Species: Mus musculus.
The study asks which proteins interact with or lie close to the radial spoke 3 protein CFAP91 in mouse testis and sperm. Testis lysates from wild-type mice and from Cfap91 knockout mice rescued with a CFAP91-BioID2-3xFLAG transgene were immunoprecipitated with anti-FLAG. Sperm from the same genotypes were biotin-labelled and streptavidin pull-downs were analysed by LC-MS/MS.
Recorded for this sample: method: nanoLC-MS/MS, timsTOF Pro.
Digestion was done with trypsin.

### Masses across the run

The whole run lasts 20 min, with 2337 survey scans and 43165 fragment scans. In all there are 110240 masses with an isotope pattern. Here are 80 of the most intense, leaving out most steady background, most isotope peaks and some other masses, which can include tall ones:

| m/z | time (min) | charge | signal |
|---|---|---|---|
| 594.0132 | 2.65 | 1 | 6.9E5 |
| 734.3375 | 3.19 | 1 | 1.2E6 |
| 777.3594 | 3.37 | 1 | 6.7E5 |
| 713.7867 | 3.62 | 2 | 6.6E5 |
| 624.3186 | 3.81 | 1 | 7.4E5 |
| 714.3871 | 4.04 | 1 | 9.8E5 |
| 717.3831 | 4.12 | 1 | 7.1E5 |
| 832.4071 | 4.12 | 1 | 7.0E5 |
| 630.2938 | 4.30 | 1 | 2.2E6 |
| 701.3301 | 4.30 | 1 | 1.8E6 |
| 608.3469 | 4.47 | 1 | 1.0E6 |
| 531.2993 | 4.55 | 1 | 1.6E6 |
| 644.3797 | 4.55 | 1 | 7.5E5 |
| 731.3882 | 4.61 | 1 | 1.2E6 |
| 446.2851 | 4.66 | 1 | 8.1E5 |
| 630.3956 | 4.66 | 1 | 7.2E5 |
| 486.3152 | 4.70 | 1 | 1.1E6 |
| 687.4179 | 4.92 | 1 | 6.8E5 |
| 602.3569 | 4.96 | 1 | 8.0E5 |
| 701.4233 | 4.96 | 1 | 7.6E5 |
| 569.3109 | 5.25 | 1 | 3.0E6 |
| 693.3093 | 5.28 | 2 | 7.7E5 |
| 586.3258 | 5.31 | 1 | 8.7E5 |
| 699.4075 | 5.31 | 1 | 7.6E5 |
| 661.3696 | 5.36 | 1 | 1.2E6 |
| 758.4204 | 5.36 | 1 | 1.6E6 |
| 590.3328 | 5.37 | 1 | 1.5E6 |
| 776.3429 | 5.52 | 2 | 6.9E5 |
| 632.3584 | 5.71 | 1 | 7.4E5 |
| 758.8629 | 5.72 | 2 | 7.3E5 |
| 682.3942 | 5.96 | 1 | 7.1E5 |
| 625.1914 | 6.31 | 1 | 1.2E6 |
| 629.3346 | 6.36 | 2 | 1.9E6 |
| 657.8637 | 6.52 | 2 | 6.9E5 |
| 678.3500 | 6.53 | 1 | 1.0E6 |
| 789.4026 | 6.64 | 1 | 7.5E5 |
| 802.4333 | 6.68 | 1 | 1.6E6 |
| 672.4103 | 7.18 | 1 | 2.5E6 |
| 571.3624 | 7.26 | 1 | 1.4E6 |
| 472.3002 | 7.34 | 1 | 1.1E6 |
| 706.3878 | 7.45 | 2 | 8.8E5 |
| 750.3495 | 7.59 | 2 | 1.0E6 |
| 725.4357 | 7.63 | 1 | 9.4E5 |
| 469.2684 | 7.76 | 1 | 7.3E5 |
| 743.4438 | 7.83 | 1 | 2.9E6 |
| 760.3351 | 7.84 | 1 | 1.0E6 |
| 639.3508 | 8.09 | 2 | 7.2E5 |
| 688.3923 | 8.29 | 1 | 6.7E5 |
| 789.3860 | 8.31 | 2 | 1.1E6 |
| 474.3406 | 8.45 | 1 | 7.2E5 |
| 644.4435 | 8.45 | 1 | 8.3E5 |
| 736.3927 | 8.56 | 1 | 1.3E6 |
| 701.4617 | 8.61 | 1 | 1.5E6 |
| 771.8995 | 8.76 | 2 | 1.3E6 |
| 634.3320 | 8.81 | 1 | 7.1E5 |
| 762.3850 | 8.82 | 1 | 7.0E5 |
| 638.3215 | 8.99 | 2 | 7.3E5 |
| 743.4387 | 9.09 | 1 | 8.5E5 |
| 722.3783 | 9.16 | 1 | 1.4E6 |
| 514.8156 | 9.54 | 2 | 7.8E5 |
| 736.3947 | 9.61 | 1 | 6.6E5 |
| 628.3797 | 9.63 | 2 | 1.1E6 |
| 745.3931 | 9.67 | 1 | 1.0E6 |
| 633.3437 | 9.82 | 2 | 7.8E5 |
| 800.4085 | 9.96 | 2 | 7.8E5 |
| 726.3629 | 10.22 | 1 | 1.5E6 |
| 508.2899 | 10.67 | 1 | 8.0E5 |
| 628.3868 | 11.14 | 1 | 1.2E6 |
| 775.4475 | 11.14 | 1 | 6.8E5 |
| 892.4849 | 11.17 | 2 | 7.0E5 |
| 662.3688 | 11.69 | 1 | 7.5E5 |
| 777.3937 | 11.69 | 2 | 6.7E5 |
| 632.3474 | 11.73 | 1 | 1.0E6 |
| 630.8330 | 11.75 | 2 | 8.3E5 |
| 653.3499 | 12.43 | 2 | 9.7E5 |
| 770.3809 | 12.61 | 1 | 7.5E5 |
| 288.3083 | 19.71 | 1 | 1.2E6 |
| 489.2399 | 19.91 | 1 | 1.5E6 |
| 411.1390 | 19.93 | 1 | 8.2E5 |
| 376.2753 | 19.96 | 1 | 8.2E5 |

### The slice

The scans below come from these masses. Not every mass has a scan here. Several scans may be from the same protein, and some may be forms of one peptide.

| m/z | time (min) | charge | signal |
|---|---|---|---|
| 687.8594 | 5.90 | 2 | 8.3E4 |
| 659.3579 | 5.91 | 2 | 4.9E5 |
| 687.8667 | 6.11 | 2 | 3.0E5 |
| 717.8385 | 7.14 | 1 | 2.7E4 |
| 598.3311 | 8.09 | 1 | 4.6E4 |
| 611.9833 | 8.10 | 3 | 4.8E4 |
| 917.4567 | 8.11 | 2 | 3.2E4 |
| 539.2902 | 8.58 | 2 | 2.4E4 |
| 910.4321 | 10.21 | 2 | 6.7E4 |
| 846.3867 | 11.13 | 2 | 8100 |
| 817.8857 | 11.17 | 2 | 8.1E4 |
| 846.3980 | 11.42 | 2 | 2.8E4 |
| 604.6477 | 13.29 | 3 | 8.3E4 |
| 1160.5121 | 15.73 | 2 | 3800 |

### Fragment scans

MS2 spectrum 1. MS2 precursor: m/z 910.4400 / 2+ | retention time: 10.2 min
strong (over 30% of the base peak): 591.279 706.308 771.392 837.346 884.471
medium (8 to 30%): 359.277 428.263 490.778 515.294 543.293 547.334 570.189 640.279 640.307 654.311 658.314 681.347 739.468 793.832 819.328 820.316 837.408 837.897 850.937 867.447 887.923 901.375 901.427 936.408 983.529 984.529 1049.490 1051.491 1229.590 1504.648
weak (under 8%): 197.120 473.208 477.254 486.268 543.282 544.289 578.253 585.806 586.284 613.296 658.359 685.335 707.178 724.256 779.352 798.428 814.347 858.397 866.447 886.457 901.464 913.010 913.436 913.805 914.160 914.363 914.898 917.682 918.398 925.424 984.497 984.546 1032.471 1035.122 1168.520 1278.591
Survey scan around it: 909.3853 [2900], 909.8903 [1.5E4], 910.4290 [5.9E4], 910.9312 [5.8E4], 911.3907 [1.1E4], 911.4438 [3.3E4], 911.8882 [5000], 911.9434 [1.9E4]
Sequences that fit:
* (cam)-KLEDDILVMDDQNSK [weak, 40%]
* KLED(cam)DILVMDDQNSK [very weak, 15%]
* KLE(cam)DDILVMDDQNSK [very weak, 10%]
* K(cam)LEDDILVMDDQNSK [very weak, 5%]
From: Myosin-11 (Myh11, O08638), if the peptide is right
Fragment annotation, taking the likeliest candidate: 543.282 = b4; 591.279 = y5; 658.314 = b5; 706.308 = y6; 771.392 = b6; 819.328 = y7-H2O; 820.316 = y7-NH3; 837.346 = y7; 866.447 = b7-H2O; 867.447 = b7-NH3; 884.471 = b7; 901.427 = p-H2O++; 918.398 = y8-H2O; 936.408 = y8; 983.529 = b8; 984.529 = b8 iso1; 1032.471 = y9-NH3; 1049.490 = y9; 1229.590 = b10; 1504.648 = y13-NH3

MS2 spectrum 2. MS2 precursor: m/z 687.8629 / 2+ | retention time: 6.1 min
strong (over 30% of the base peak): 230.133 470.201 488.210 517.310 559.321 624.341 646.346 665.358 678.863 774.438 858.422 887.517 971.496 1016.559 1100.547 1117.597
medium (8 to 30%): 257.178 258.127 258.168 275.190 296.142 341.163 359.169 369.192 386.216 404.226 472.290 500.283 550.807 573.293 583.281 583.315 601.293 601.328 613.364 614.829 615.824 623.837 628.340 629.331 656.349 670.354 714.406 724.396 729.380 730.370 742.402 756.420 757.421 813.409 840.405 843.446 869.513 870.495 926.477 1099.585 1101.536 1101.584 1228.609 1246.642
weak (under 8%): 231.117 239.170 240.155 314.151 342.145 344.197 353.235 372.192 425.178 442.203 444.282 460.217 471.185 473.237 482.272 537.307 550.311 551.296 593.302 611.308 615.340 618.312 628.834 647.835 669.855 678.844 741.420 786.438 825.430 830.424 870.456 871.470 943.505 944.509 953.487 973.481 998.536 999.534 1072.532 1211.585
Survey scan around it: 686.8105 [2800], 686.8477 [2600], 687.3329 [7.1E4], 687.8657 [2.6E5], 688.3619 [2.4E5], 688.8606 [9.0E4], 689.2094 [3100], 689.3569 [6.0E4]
Sequences that fit:
* (cam)-AETELKELEQK [moderate, 70%]
From: Myosin-11 (Myh11, O08638), if the peptide is right
Fragment annotation: 550.311 = y9-H2O++; 573.293 = a5; 583.281 = b5-H2O; 601.293 = b5; 614.829 = y10-H2O++; 623.837 = y10++; 624.341 = y10++ iso1; 628.340 = y5-H2O; 646.346 = y5; 678.863 = p-H2O++; 729.380 = b6; 756.420 = y6-H2O; 757.421 = y6-NH3; 774.438 = y6; 830.424 = a7; 840.405 = b7-H2O; 858.422 = b7; 869.513 = y7-H2O; 870.495 = y7-NH3; 887.517 = y7; 943.505 = a8; 953.487 = b8-H2O; 971.496 = b8; 998.536 = y8-H2O; 999.534 = y8-NH3; 1016.559 = y8; 1099.585 = y9-H2O; 1100.547 = b9; 1117.597 = y9; 1211.585 = b10-NH3; 1228.609 = b10; 1246.642 = y10

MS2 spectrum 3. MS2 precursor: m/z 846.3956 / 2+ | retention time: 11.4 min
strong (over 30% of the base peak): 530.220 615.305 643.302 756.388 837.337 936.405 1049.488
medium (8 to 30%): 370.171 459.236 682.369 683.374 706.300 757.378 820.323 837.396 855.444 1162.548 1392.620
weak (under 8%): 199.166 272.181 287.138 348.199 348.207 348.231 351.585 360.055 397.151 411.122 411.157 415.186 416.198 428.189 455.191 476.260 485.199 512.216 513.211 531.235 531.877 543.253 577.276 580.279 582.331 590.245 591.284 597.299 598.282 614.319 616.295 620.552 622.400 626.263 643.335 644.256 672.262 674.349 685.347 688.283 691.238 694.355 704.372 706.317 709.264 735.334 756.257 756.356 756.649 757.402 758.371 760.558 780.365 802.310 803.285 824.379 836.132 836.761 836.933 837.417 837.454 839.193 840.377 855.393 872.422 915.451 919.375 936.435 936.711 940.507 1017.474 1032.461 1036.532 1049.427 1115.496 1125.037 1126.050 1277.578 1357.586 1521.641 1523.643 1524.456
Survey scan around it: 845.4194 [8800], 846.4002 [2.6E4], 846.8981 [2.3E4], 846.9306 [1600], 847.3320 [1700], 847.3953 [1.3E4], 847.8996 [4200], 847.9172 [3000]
Sequences that fit:
* (cam)-LEDDILVMDDQNSK [moderate, 75%]
From: Myosin-11 (Myh11, O08638), if the peptide is right
Fragment annotation: 415.186 = b3; 591.284 = y5; 643.302 = b5; 688.283 = y6-H2O; 706.300 = y6; 756.388 = b6; 820.323 = y7-NH3; 837.337 = y7; 837.396 = p-H2O++; 855.444 = b7; 919.375 = y8-NH3; 936.405 = y8; 1032.461 = y9-NH3; 1049.488 = y9; 1392.620 = y12

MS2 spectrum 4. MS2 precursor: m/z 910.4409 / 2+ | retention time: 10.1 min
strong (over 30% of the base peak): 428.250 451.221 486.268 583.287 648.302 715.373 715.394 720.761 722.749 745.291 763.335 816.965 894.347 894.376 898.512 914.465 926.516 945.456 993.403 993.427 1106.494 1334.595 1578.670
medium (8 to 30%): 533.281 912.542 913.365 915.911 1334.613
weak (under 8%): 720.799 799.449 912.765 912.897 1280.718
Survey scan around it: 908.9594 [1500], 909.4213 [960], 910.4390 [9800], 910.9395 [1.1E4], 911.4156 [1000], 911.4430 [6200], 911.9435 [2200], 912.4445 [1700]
Sequences that fit:
* KLEDDILVMDD(cam)QNSK [weak, 55%]
* KLEDDILVMD(cam)DQNSK [very weak, 5%]
* KLEDDILVM(cam)DDQNSK [very weak, 5%]
From: Myosin-11 (Myh11, O08638), if the peptide is right
Fragment annotation, taking the likeliest candidate: 648.302 = y5; 763.335 = y6; 894.376 = y7; 926.516 = b8; 993.427 = y8; 1106.494 = y9; 1334.613 = y11; 1578.670 = y13

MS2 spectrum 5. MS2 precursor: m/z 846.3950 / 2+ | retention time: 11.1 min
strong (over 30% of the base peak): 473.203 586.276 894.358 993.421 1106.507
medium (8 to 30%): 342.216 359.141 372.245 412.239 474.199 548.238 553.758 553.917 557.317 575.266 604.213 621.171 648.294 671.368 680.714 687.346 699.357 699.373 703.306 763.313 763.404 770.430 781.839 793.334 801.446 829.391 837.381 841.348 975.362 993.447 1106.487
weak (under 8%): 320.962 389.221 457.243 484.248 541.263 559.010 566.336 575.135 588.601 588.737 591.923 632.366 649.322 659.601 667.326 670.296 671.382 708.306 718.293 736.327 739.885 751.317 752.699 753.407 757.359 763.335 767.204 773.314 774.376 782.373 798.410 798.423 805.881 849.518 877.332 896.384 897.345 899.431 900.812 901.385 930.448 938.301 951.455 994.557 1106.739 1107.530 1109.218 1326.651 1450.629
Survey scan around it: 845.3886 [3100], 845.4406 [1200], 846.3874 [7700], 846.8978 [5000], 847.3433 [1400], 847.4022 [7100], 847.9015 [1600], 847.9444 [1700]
Sequences that fit:
* LEDDILVMDD(cam)QNSK [very weak, 35%]
From: Myosin-11 (Myh11, O08638), if the peptide is right
Fragment annotation: 553.758 = y9++; 586.276 = b5; 648.294 = y5; 699.357 = b6; 763.313 = y6; 770.430 = a7; 798.423 = b7; 837.381 = p-H2O++; 877.332 = y7-NH3; 894.358 = y7; 993.421 = y8; 1106.507 = y9

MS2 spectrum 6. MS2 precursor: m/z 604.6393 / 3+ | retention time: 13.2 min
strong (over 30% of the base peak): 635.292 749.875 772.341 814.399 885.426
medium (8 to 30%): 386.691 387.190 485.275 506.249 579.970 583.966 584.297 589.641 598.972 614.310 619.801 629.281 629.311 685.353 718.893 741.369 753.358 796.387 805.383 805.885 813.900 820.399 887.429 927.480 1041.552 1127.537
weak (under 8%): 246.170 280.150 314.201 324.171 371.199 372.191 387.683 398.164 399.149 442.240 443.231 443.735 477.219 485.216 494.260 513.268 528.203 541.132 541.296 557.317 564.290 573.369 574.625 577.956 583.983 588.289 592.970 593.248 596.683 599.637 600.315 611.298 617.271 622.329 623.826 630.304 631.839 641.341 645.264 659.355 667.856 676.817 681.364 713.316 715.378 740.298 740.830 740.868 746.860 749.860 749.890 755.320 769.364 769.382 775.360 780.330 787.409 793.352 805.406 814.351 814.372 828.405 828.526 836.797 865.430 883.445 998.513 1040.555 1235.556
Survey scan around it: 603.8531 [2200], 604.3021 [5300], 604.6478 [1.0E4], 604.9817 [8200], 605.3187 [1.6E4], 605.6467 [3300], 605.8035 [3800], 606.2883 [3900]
Sequences that fit:
* (cam)-KQELEEILHEMEAR [weak, 45%]
* K(cam)QELEEILHEMEAR [very weak, 35%]
From: Myosin-11 (Myh11, O08638), if the peptide is right
Fragment annotation, taking the likeliest candidate: 443.231 = b3; 506.249 = y4; 564.290 = y9++; 598.972 = p-NH3+++; 617.271 = y5-H2O; 619.801 = y10-H2O++; 635.292 = y5; 676.817 = y11-NH3++; 685.353 = b5; 740.868 = y12-H2O++; 741.369 = y12-H2O++ iso1; 749.860 = y12++; 755.320 = y6-NH3; 772.341 = y6; 775.360 = b12-NH3++; 796.387 = b6-H2O; 805.383 = y13-NH3++; 805.885 = y13-NH3++ iso1; 813.900 = y13++; 814.399 = b6; 885.426 = y7; 927.480 = b7; 998.513 = y8; 1040.555 = b8; 1127.537 = y9

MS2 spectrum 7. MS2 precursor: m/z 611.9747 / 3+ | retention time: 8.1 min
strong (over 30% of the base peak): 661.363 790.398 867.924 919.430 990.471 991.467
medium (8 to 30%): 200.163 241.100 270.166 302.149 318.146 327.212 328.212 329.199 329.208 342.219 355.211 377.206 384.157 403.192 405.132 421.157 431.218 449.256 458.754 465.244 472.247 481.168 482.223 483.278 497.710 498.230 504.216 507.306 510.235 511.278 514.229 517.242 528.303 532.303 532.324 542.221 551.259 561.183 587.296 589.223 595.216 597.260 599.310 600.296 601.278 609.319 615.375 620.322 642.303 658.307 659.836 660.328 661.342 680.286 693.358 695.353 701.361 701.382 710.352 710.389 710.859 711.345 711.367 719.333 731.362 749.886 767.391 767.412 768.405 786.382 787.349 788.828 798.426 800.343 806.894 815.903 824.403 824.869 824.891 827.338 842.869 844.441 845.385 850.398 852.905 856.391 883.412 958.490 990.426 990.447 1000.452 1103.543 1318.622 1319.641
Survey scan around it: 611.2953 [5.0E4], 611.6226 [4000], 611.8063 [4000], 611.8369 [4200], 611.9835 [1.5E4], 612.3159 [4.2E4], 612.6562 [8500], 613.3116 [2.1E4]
Sequences that fit:
* VSDLTTNLAEEEE(cam)KAK [weak, 40%]
* VSDLTTNLAEEEEK(cam)AK [very weak, 25%]
From: Myosin-11 (Myh11, O08638), if the peptide is right
Fragment annotation, taking the likeliest candidate: 532.303 = y4; 599.310 = b6-H2O; 600.296 = y10-H2O++; 659.836 = y11++; 661.342 = y5; 710.352 = y12++; 710.859 = y12++ iso1; 731.362 = b7; 790.398 = y6; 815.903 = y14-NH3++; 824.403 = y14++; 844.441 = b8; 867.924 = y15++; 919.430 = y7; 990.471 = y8; 1103.543 = y9

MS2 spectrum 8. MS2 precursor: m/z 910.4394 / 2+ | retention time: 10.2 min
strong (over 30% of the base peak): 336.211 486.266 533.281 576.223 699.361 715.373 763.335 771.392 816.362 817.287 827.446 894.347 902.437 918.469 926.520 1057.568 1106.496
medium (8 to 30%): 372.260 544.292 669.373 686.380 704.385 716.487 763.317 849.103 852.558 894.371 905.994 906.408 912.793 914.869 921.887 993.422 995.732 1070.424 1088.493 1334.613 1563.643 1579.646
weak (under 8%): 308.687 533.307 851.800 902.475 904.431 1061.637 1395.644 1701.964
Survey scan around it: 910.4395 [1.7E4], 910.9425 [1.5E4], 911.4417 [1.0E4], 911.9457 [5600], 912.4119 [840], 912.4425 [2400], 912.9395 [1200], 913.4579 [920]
Sequences that fit:
* KLEDDILVMD(cam)DQNSK [very weak, 20%]
* KLEDDILVMDD(cam)QNSK [very weak, 15%]
From: Myosin-11 (Myh11, O08638), if the peptide is right
Fragment annotation, taking the likeliest candidate: 763.317 = y6; 827.446 = b7; 894.371 = y7; 926.520 = b8; 993.422 = y8; 1057.568 = b9; 1088.493 = y9-H2O; 1106.496 = y9; 1334.613 = y11

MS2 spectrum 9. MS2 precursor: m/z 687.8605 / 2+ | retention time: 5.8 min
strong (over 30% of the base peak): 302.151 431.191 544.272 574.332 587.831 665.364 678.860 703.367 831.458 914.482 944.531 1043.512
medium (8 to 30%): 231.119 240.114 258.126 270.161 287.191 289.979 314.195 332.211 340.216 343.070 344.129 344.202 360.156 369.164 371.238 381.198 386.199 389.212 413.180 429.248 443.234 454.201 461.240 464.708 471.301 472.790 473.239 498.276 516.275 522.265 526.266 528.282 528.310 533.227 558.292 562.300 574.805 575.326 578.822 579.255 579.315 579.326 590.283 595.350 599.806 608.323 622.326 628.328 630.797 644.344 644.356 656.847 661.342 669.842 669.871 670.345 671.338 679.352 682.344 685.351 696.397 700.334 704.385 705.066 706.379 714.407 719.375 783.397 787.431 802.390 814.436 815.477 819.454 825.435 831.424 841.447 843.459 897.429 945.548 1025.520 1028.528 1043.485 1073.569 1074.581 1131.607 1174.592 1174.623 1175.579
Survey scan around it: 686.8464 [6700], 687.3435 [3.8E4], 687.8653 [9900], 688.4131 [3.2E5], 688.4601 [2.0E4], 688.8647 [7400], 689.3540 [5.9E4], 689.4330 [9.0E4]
Sequences that fit: no reliable match

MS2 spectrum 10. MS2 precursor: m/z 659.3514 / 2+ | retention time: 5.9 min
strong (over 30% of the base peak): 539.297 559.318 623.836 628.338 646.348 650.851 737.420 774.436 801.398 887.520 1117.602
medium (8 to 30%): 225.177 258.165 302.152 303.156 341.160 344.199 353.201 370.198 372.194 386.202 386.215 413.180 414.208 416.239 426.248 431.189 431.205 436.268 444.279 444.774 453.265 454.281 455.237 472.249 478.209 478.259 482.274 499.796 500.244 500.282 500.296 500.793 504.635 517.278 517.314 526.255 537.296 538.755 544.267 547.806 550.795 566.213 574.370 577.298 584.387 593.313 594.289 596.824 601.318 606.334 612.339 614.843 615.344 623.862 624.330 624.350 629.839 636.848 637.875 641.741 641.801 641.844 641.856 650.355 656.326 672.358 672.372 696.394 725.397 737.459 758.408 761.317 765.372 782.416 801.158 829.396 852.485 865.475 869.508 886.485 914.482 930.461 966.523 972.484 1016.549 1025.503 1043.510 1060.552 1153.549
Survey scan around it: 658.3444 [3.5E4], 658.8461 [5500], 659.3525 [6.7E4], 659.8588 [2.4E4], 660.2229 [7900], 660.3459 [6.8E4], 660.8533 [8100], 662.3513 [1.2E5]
Sequences that fit:
* AETELKELEQK [very strong, 99%]
From: Myosin-11 (Myh11, O08638)
Fragment annotation: 386.202 = y3-H2O; 526.255 = b5-H2O; 544.267 = b5; 550.795 = y9-NH3++; 559.318 = y9++; 577.298 = b10-H2O++; 623.836 = y10++; 628.338 = y5-H2O; 646.348 = y5; 650.355 = p-H2O++; 650.851 = p-H2O++ iso1; 672.358 = b6; 774.436 = y6; 801.398 = b7; 869.508 = y7-H2O; 886.485 = a8; 887.520 = y7; 914.482 = b8; 1016.549 = y8; 1025.503 = b9-H2O; 1043.510 = b9; 1117.602 = y9

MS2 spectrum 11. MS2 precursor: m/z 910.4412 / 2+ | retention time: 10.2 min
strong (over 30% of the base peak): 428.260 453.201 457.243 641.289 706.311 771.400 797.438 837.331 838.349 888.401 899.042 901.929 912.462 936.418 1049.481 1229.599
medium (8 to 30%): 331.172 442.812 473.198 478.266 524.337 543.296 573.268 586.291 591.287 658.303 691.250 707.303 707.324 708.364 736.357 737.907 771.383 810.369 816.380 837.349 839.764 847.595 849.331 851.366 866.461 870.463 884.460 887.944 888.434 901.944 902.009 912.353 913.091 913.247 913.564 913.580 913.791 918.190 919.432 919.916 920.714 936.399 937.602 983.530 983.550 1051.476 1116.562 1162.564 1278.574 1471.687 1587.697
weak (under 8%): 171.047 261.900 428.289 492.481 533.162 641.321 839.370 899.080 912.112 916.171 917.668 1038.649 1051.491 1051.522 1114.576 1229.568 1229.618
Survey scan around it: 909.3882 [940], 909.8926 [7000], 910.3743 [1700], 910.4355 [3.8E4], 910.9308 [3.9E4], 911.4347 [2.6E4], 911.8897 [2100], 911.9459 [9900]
Sequences that fit:
* KLED(cam)DILVMDDQNSK [very weak, 10%]
* KLEDD(cam)ILVMDDQNSK [very weak, 10%]
* KLE(cam)DDILVMDDQNSK [very weak, 5%]
From: Myosin-11 (Myh11, O08638), if the peptide is right
Fragment annotation, taking the likeliest candidate: 573.268 = y5-H2O; 641.289 = b5-NH3; 658.303 = b5; 706.311 = y6; 771.383 = b6; 837.349 = y7; 866.461 = b7-H2O; 884.460 = b7; 901.929 = p-NH3++; 936.418 = y8; 983.550 = b8; 1049.481 = y9; 1114.576 = b9; 1162.564 = y10; 1229.618 = b10

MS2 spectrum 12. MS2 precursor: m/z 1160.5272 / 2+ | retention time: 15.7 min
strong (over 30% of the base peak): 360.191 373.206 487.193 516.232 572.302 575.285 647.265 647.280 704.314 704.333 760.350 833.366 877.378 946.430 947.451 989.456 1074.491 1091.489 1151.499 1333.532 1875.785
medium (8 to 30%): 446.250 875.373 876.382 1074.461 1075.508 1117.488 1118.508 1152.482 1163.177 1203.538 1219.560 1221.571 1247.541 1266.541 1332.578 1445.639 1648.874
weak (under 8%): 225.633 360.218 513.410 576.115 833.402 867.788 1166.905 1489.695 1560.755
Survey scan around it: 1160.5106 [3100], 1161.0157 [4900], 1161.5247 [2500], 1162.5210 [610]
Sequences that fit:
* (cam)-MAQQMLDLEEQLEEEEAAR [weak, 55%]
* MAQQM(cam)LDLEEQLEEEEAAR [very weak, 15%]
From: Myosin-11 (Myh11, O08638), if the peptide is right
Fragment annotation, taking the likeliest candidate: 516.232 = b4; 575.285 = y5; 647.265 = b5; 704.314 = y6; 760.350 = b6; 833.366 = y7; 875.373 = b7; 946.430 = y8; 1074.491 = y9; 1117.488 = b9; 1151.499 = p-H2O++; 1203.538 = y10; 1332.578 = y11; 1445.639 = y12

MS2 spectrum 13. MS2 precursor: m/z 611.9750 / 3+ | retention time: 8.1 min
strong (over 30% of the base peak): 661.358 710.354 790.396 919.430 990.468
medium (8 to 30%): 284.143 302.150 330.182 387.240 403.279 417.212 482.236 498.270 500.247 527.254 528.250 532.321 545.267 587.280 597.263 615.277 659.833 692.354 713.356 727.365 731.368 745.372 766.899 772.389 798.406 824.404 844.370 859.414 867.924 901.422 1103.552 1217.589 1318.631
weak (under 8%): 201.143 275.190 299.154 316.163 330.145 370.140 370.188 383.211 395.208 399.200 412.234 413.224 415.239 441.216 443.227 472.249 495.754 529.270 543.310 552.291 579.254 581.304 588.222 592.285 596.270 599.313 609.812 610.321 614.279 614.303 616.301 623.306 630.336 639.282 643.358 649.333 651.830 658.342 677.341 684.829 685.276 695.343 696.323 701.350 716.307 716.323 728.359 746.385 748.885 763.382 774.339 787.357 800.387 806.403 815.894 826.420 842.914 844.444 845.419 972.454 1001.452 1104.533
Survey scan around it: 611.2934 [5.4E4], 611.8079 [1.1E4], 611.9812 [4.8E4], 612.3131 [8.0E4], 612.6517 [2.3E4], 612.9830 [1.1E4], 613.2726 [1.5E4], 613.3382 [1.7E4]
Sequences that fit:
* VSDLTTNLAEEE(cam)EKAK [very weak, 25%]
* VSDLTTNLAEEEE(cam)KAK [very weak, 25%]
* VSDLTTNLAEEEEK(cam)AK [very weak, 15%]
From: Myosin-11 (Myh11, O08638), if the peptide is right
Fragment annotation, taking the likeliest candidate: 552.291 = y9++; 599.313 = b6-H2O; 659.833 = y11++; 661.358 = y5; 701.350 = y12-H2O++; 710.354 = y12++; 713.356 = b7-H2O; 731.368 = b7; 766.899 = y13++; 772.389 = y6-H2O; 790.396 = y6; 800.387 = b14-NH3++; 815.894 = y14-NH3++; 824.404 = y14++; 826.420 = b8-H2O; 844.444 = b8; 859.414 = y15-NH3++; 867.924 = y15++; 901.422 = y7-H2O; 919.430 = y7; 972.454 = y8-H2O; 990.468 = y8; 1103.552 = y9; 1217.589 = y10; 1318.631 = y11

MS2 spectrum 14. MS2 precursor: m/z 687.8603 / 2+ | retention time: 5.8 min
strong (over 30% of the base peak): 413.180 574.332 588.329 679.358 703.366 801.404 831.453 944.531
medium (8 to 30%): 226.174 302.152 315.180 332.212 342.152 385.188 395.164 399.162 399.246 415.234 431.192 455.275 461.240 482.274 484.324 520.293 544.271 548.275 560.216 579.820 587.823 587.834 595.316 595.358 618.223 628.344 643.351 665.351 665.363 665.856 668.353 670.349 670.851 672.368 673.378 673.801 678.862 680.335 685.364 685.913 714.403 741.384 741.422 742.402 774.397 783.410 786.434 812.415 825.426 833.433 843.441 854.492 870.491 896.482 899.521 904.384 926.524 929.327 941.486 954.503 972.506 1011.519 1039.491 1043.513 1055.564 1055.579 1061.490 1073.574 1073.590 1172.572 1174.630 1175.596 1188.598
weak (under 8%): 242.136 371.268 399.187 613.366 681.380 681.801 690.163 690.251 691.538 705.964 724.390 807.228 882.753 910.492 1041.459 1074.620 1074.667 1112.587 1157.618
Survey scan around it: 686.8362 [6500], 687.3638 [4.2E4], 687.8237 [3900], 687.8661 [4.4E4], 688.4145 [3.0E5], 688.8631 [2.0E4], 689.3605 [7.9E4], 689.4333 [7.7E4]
Compared with scan 10, this peptide measures about 57.02 Da heavier. The peaks in common include scan 10's b5, b6 and b7. Moved by the same mass: scan 10's y5 to 703.366, y6 to 831.453, y7 to 944.531, y8 to 1073.590, y9 to 1174.630.
Sequences that fit:
* AETELKELE(cam)QK [moderate, 70%]
From: Myosin-11 (Myh11, O08638), if the peptide is right
Fragment annotation: 461.240 = y3; 544.271 = b5; 574.332 = y4; 587.823 = y9++; 643.351 = y10-H2O++; 672.368 = b6; 678.862 = p-H2O++; 679.358 = p-NH3++; 685.364 = y5-H2O; 703.366 = y5; 801.404 = b7; 831.453 = y6; 896.482 = b8-H2O; 926.524 = y7-H2O; 944.531 = y7; 1055.579 = y8-H2O; 1073.590 = y8; 1157.618 = y9-NH3; 1174.630 = y9

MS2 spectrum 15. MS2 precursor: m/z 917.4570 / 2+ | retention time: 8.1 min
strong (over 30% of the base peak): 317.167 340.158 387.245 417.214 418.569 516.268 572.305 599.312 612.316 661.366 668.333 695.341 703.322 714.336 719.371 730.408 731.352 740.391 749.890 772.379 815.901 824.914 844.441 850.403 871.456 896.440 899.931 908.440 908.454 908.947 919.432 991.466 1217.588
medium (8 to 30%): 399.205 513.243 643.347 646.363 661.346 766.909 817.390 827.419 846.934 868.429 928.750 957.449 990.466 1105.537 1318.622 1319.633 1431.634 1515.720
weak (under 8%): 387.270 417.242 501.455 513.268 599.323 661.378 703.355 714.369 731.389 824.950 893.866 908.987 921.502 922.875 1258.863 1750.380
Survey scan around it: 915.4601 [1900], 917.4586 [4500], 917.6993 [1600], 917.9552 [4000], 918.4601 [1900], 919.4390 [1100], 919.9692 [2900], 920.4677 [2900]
Sequences that fit:
* VSDLTTNLAEEEEK(cam)AK [very weak, 15%]
* VSDLTTNLAEEE(cam)EKAK [very weak, 10%]
* VSDLTTNLAEEEE(cam)KAK [very weak, 10%]
From: Myosin-11 (Myh11, O08638), if the peptide is right
Fragment annotation, taking the likeliest candidate: 516.268 = b5; 643.347 = y5-H2O; 661.346 = y5; 703.355 = a7; 714.336 = b7-NH3; 731.352 = b7; 772.379 = y6-H2O; 815.901 = y14-NH3++; 827.419 = b8-NH3; 844.441 = b8; 908.454 = p-H2O++; 908.947 = p-NH3++; 919.432 = y7; 990.466 = y8; 1217.588 = y10; 1318.622 = y11; 1319.633 = y11 iso1; 1431.634 = b13; 1515.720 = y13-NH3

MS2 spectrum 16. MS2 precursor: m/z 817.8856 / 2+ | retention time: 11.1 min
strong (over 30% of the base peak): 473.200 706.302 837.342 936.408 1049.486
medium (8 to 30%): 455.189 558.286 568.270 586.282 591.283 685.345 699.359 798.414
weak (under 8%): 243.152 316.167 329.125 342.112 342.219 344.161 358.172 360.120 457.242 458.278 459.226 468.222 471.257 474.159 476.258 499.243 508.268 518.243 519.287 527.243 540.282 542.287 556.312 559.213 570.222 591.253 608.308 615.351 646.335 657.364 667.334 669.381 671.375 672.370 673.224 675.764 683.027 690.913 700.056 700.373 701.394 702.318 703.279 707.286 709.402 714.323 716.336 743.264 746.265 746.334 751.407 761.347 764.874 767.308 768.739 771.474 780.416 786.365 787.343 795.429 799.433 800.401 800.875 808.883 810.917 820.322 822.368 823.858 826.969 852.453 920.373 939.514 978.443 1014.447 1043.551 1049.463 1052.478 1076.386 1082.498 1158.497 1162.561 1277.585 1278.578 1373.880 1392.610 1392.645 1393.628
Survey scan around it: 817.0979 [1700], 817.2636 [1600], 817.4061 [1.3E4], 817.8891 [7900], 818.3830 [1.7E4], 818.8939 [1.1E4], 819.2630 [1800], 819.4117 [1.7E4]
Sequences that fit:
* LEDDILVMDDQNSK [very strong, 99%]
From: Myosin-11 (Myh11, O08638)
Fragment annotation: 459.226 = y4-NH3; 568.270 = b5-H2O; 586.282 = b5; 591.283 = y5; 699.359 = b6; 706.302 = y6; 761.347 = y13++; 780.416 = b7-H2O; 798.414 = b7; 808.883 = p-H2O++; 820.322 = y7-NH3; 837.342 = y7; 936.408 = y8; 1049.486 = y9; 1162.561 = y10; 1277.585 = y11; 1278.578 = y11 iso1; 1392.645 = y12

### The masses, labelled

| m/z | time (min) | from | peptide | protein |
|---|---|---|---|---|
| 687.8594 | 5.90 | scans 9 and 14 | AETELKELE(cam)QK (uncertain) | Myh11, if the peptide is right |
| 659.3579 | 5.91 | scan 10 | AETELKELEQK | Myh11 |
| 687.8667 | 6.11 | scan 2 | (cam)-AETELKELEQK (uncertain) | Myh11, if the peptide is right |
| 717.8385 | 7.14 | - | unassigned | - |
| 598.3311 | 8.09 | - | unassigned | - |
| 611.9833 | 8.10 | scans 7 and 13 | VSDLTTNLAEEEE(cam)KAK (only a guess) | Myh11, if the peptide is right |
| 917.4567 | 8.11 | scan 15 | VSDLTTNLAEEEEK(cam)AK (only a guess) | Myh11, if the peptide is right |
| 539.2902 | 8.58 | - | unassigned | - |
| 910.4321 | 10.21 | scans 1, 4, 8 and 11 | KLEDDILVMDD(cam)QNSK (uncertain) | Myh11, if the peptide is right |
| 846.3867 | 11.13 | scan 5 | LEDDILVMDD(cam)QNSK (only a guess) | Myh11, if the peptide is right |
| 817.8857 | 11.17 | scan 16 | LEDDILVMDDQNSK | Myh11 |
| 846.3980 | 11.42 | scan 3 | (cam)-LEDDILVMDDQNSK (uncertain) | Myh11, if the peptide is right |
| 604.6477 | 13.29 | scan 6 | (cam)-KQELEEILHEMEAR (only a guess) | Myh11, if the peptide is right |
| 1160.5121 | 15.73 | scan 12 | (cam)-MAQQMLDLEEQLEEEEAAR (uncertain) | Myh11, if the peptide is right |

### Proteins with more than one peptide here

- Scans 10 and 16: 2 peptides of Myosin-11 (Myh11, O08638). These scans cover residues 871-881 and 983-996 of its 1972 residues. Scans 1, 2, 3, 4, 5, 6, 7, 8, 11, 12, 13, 14 and 15 may belong here too.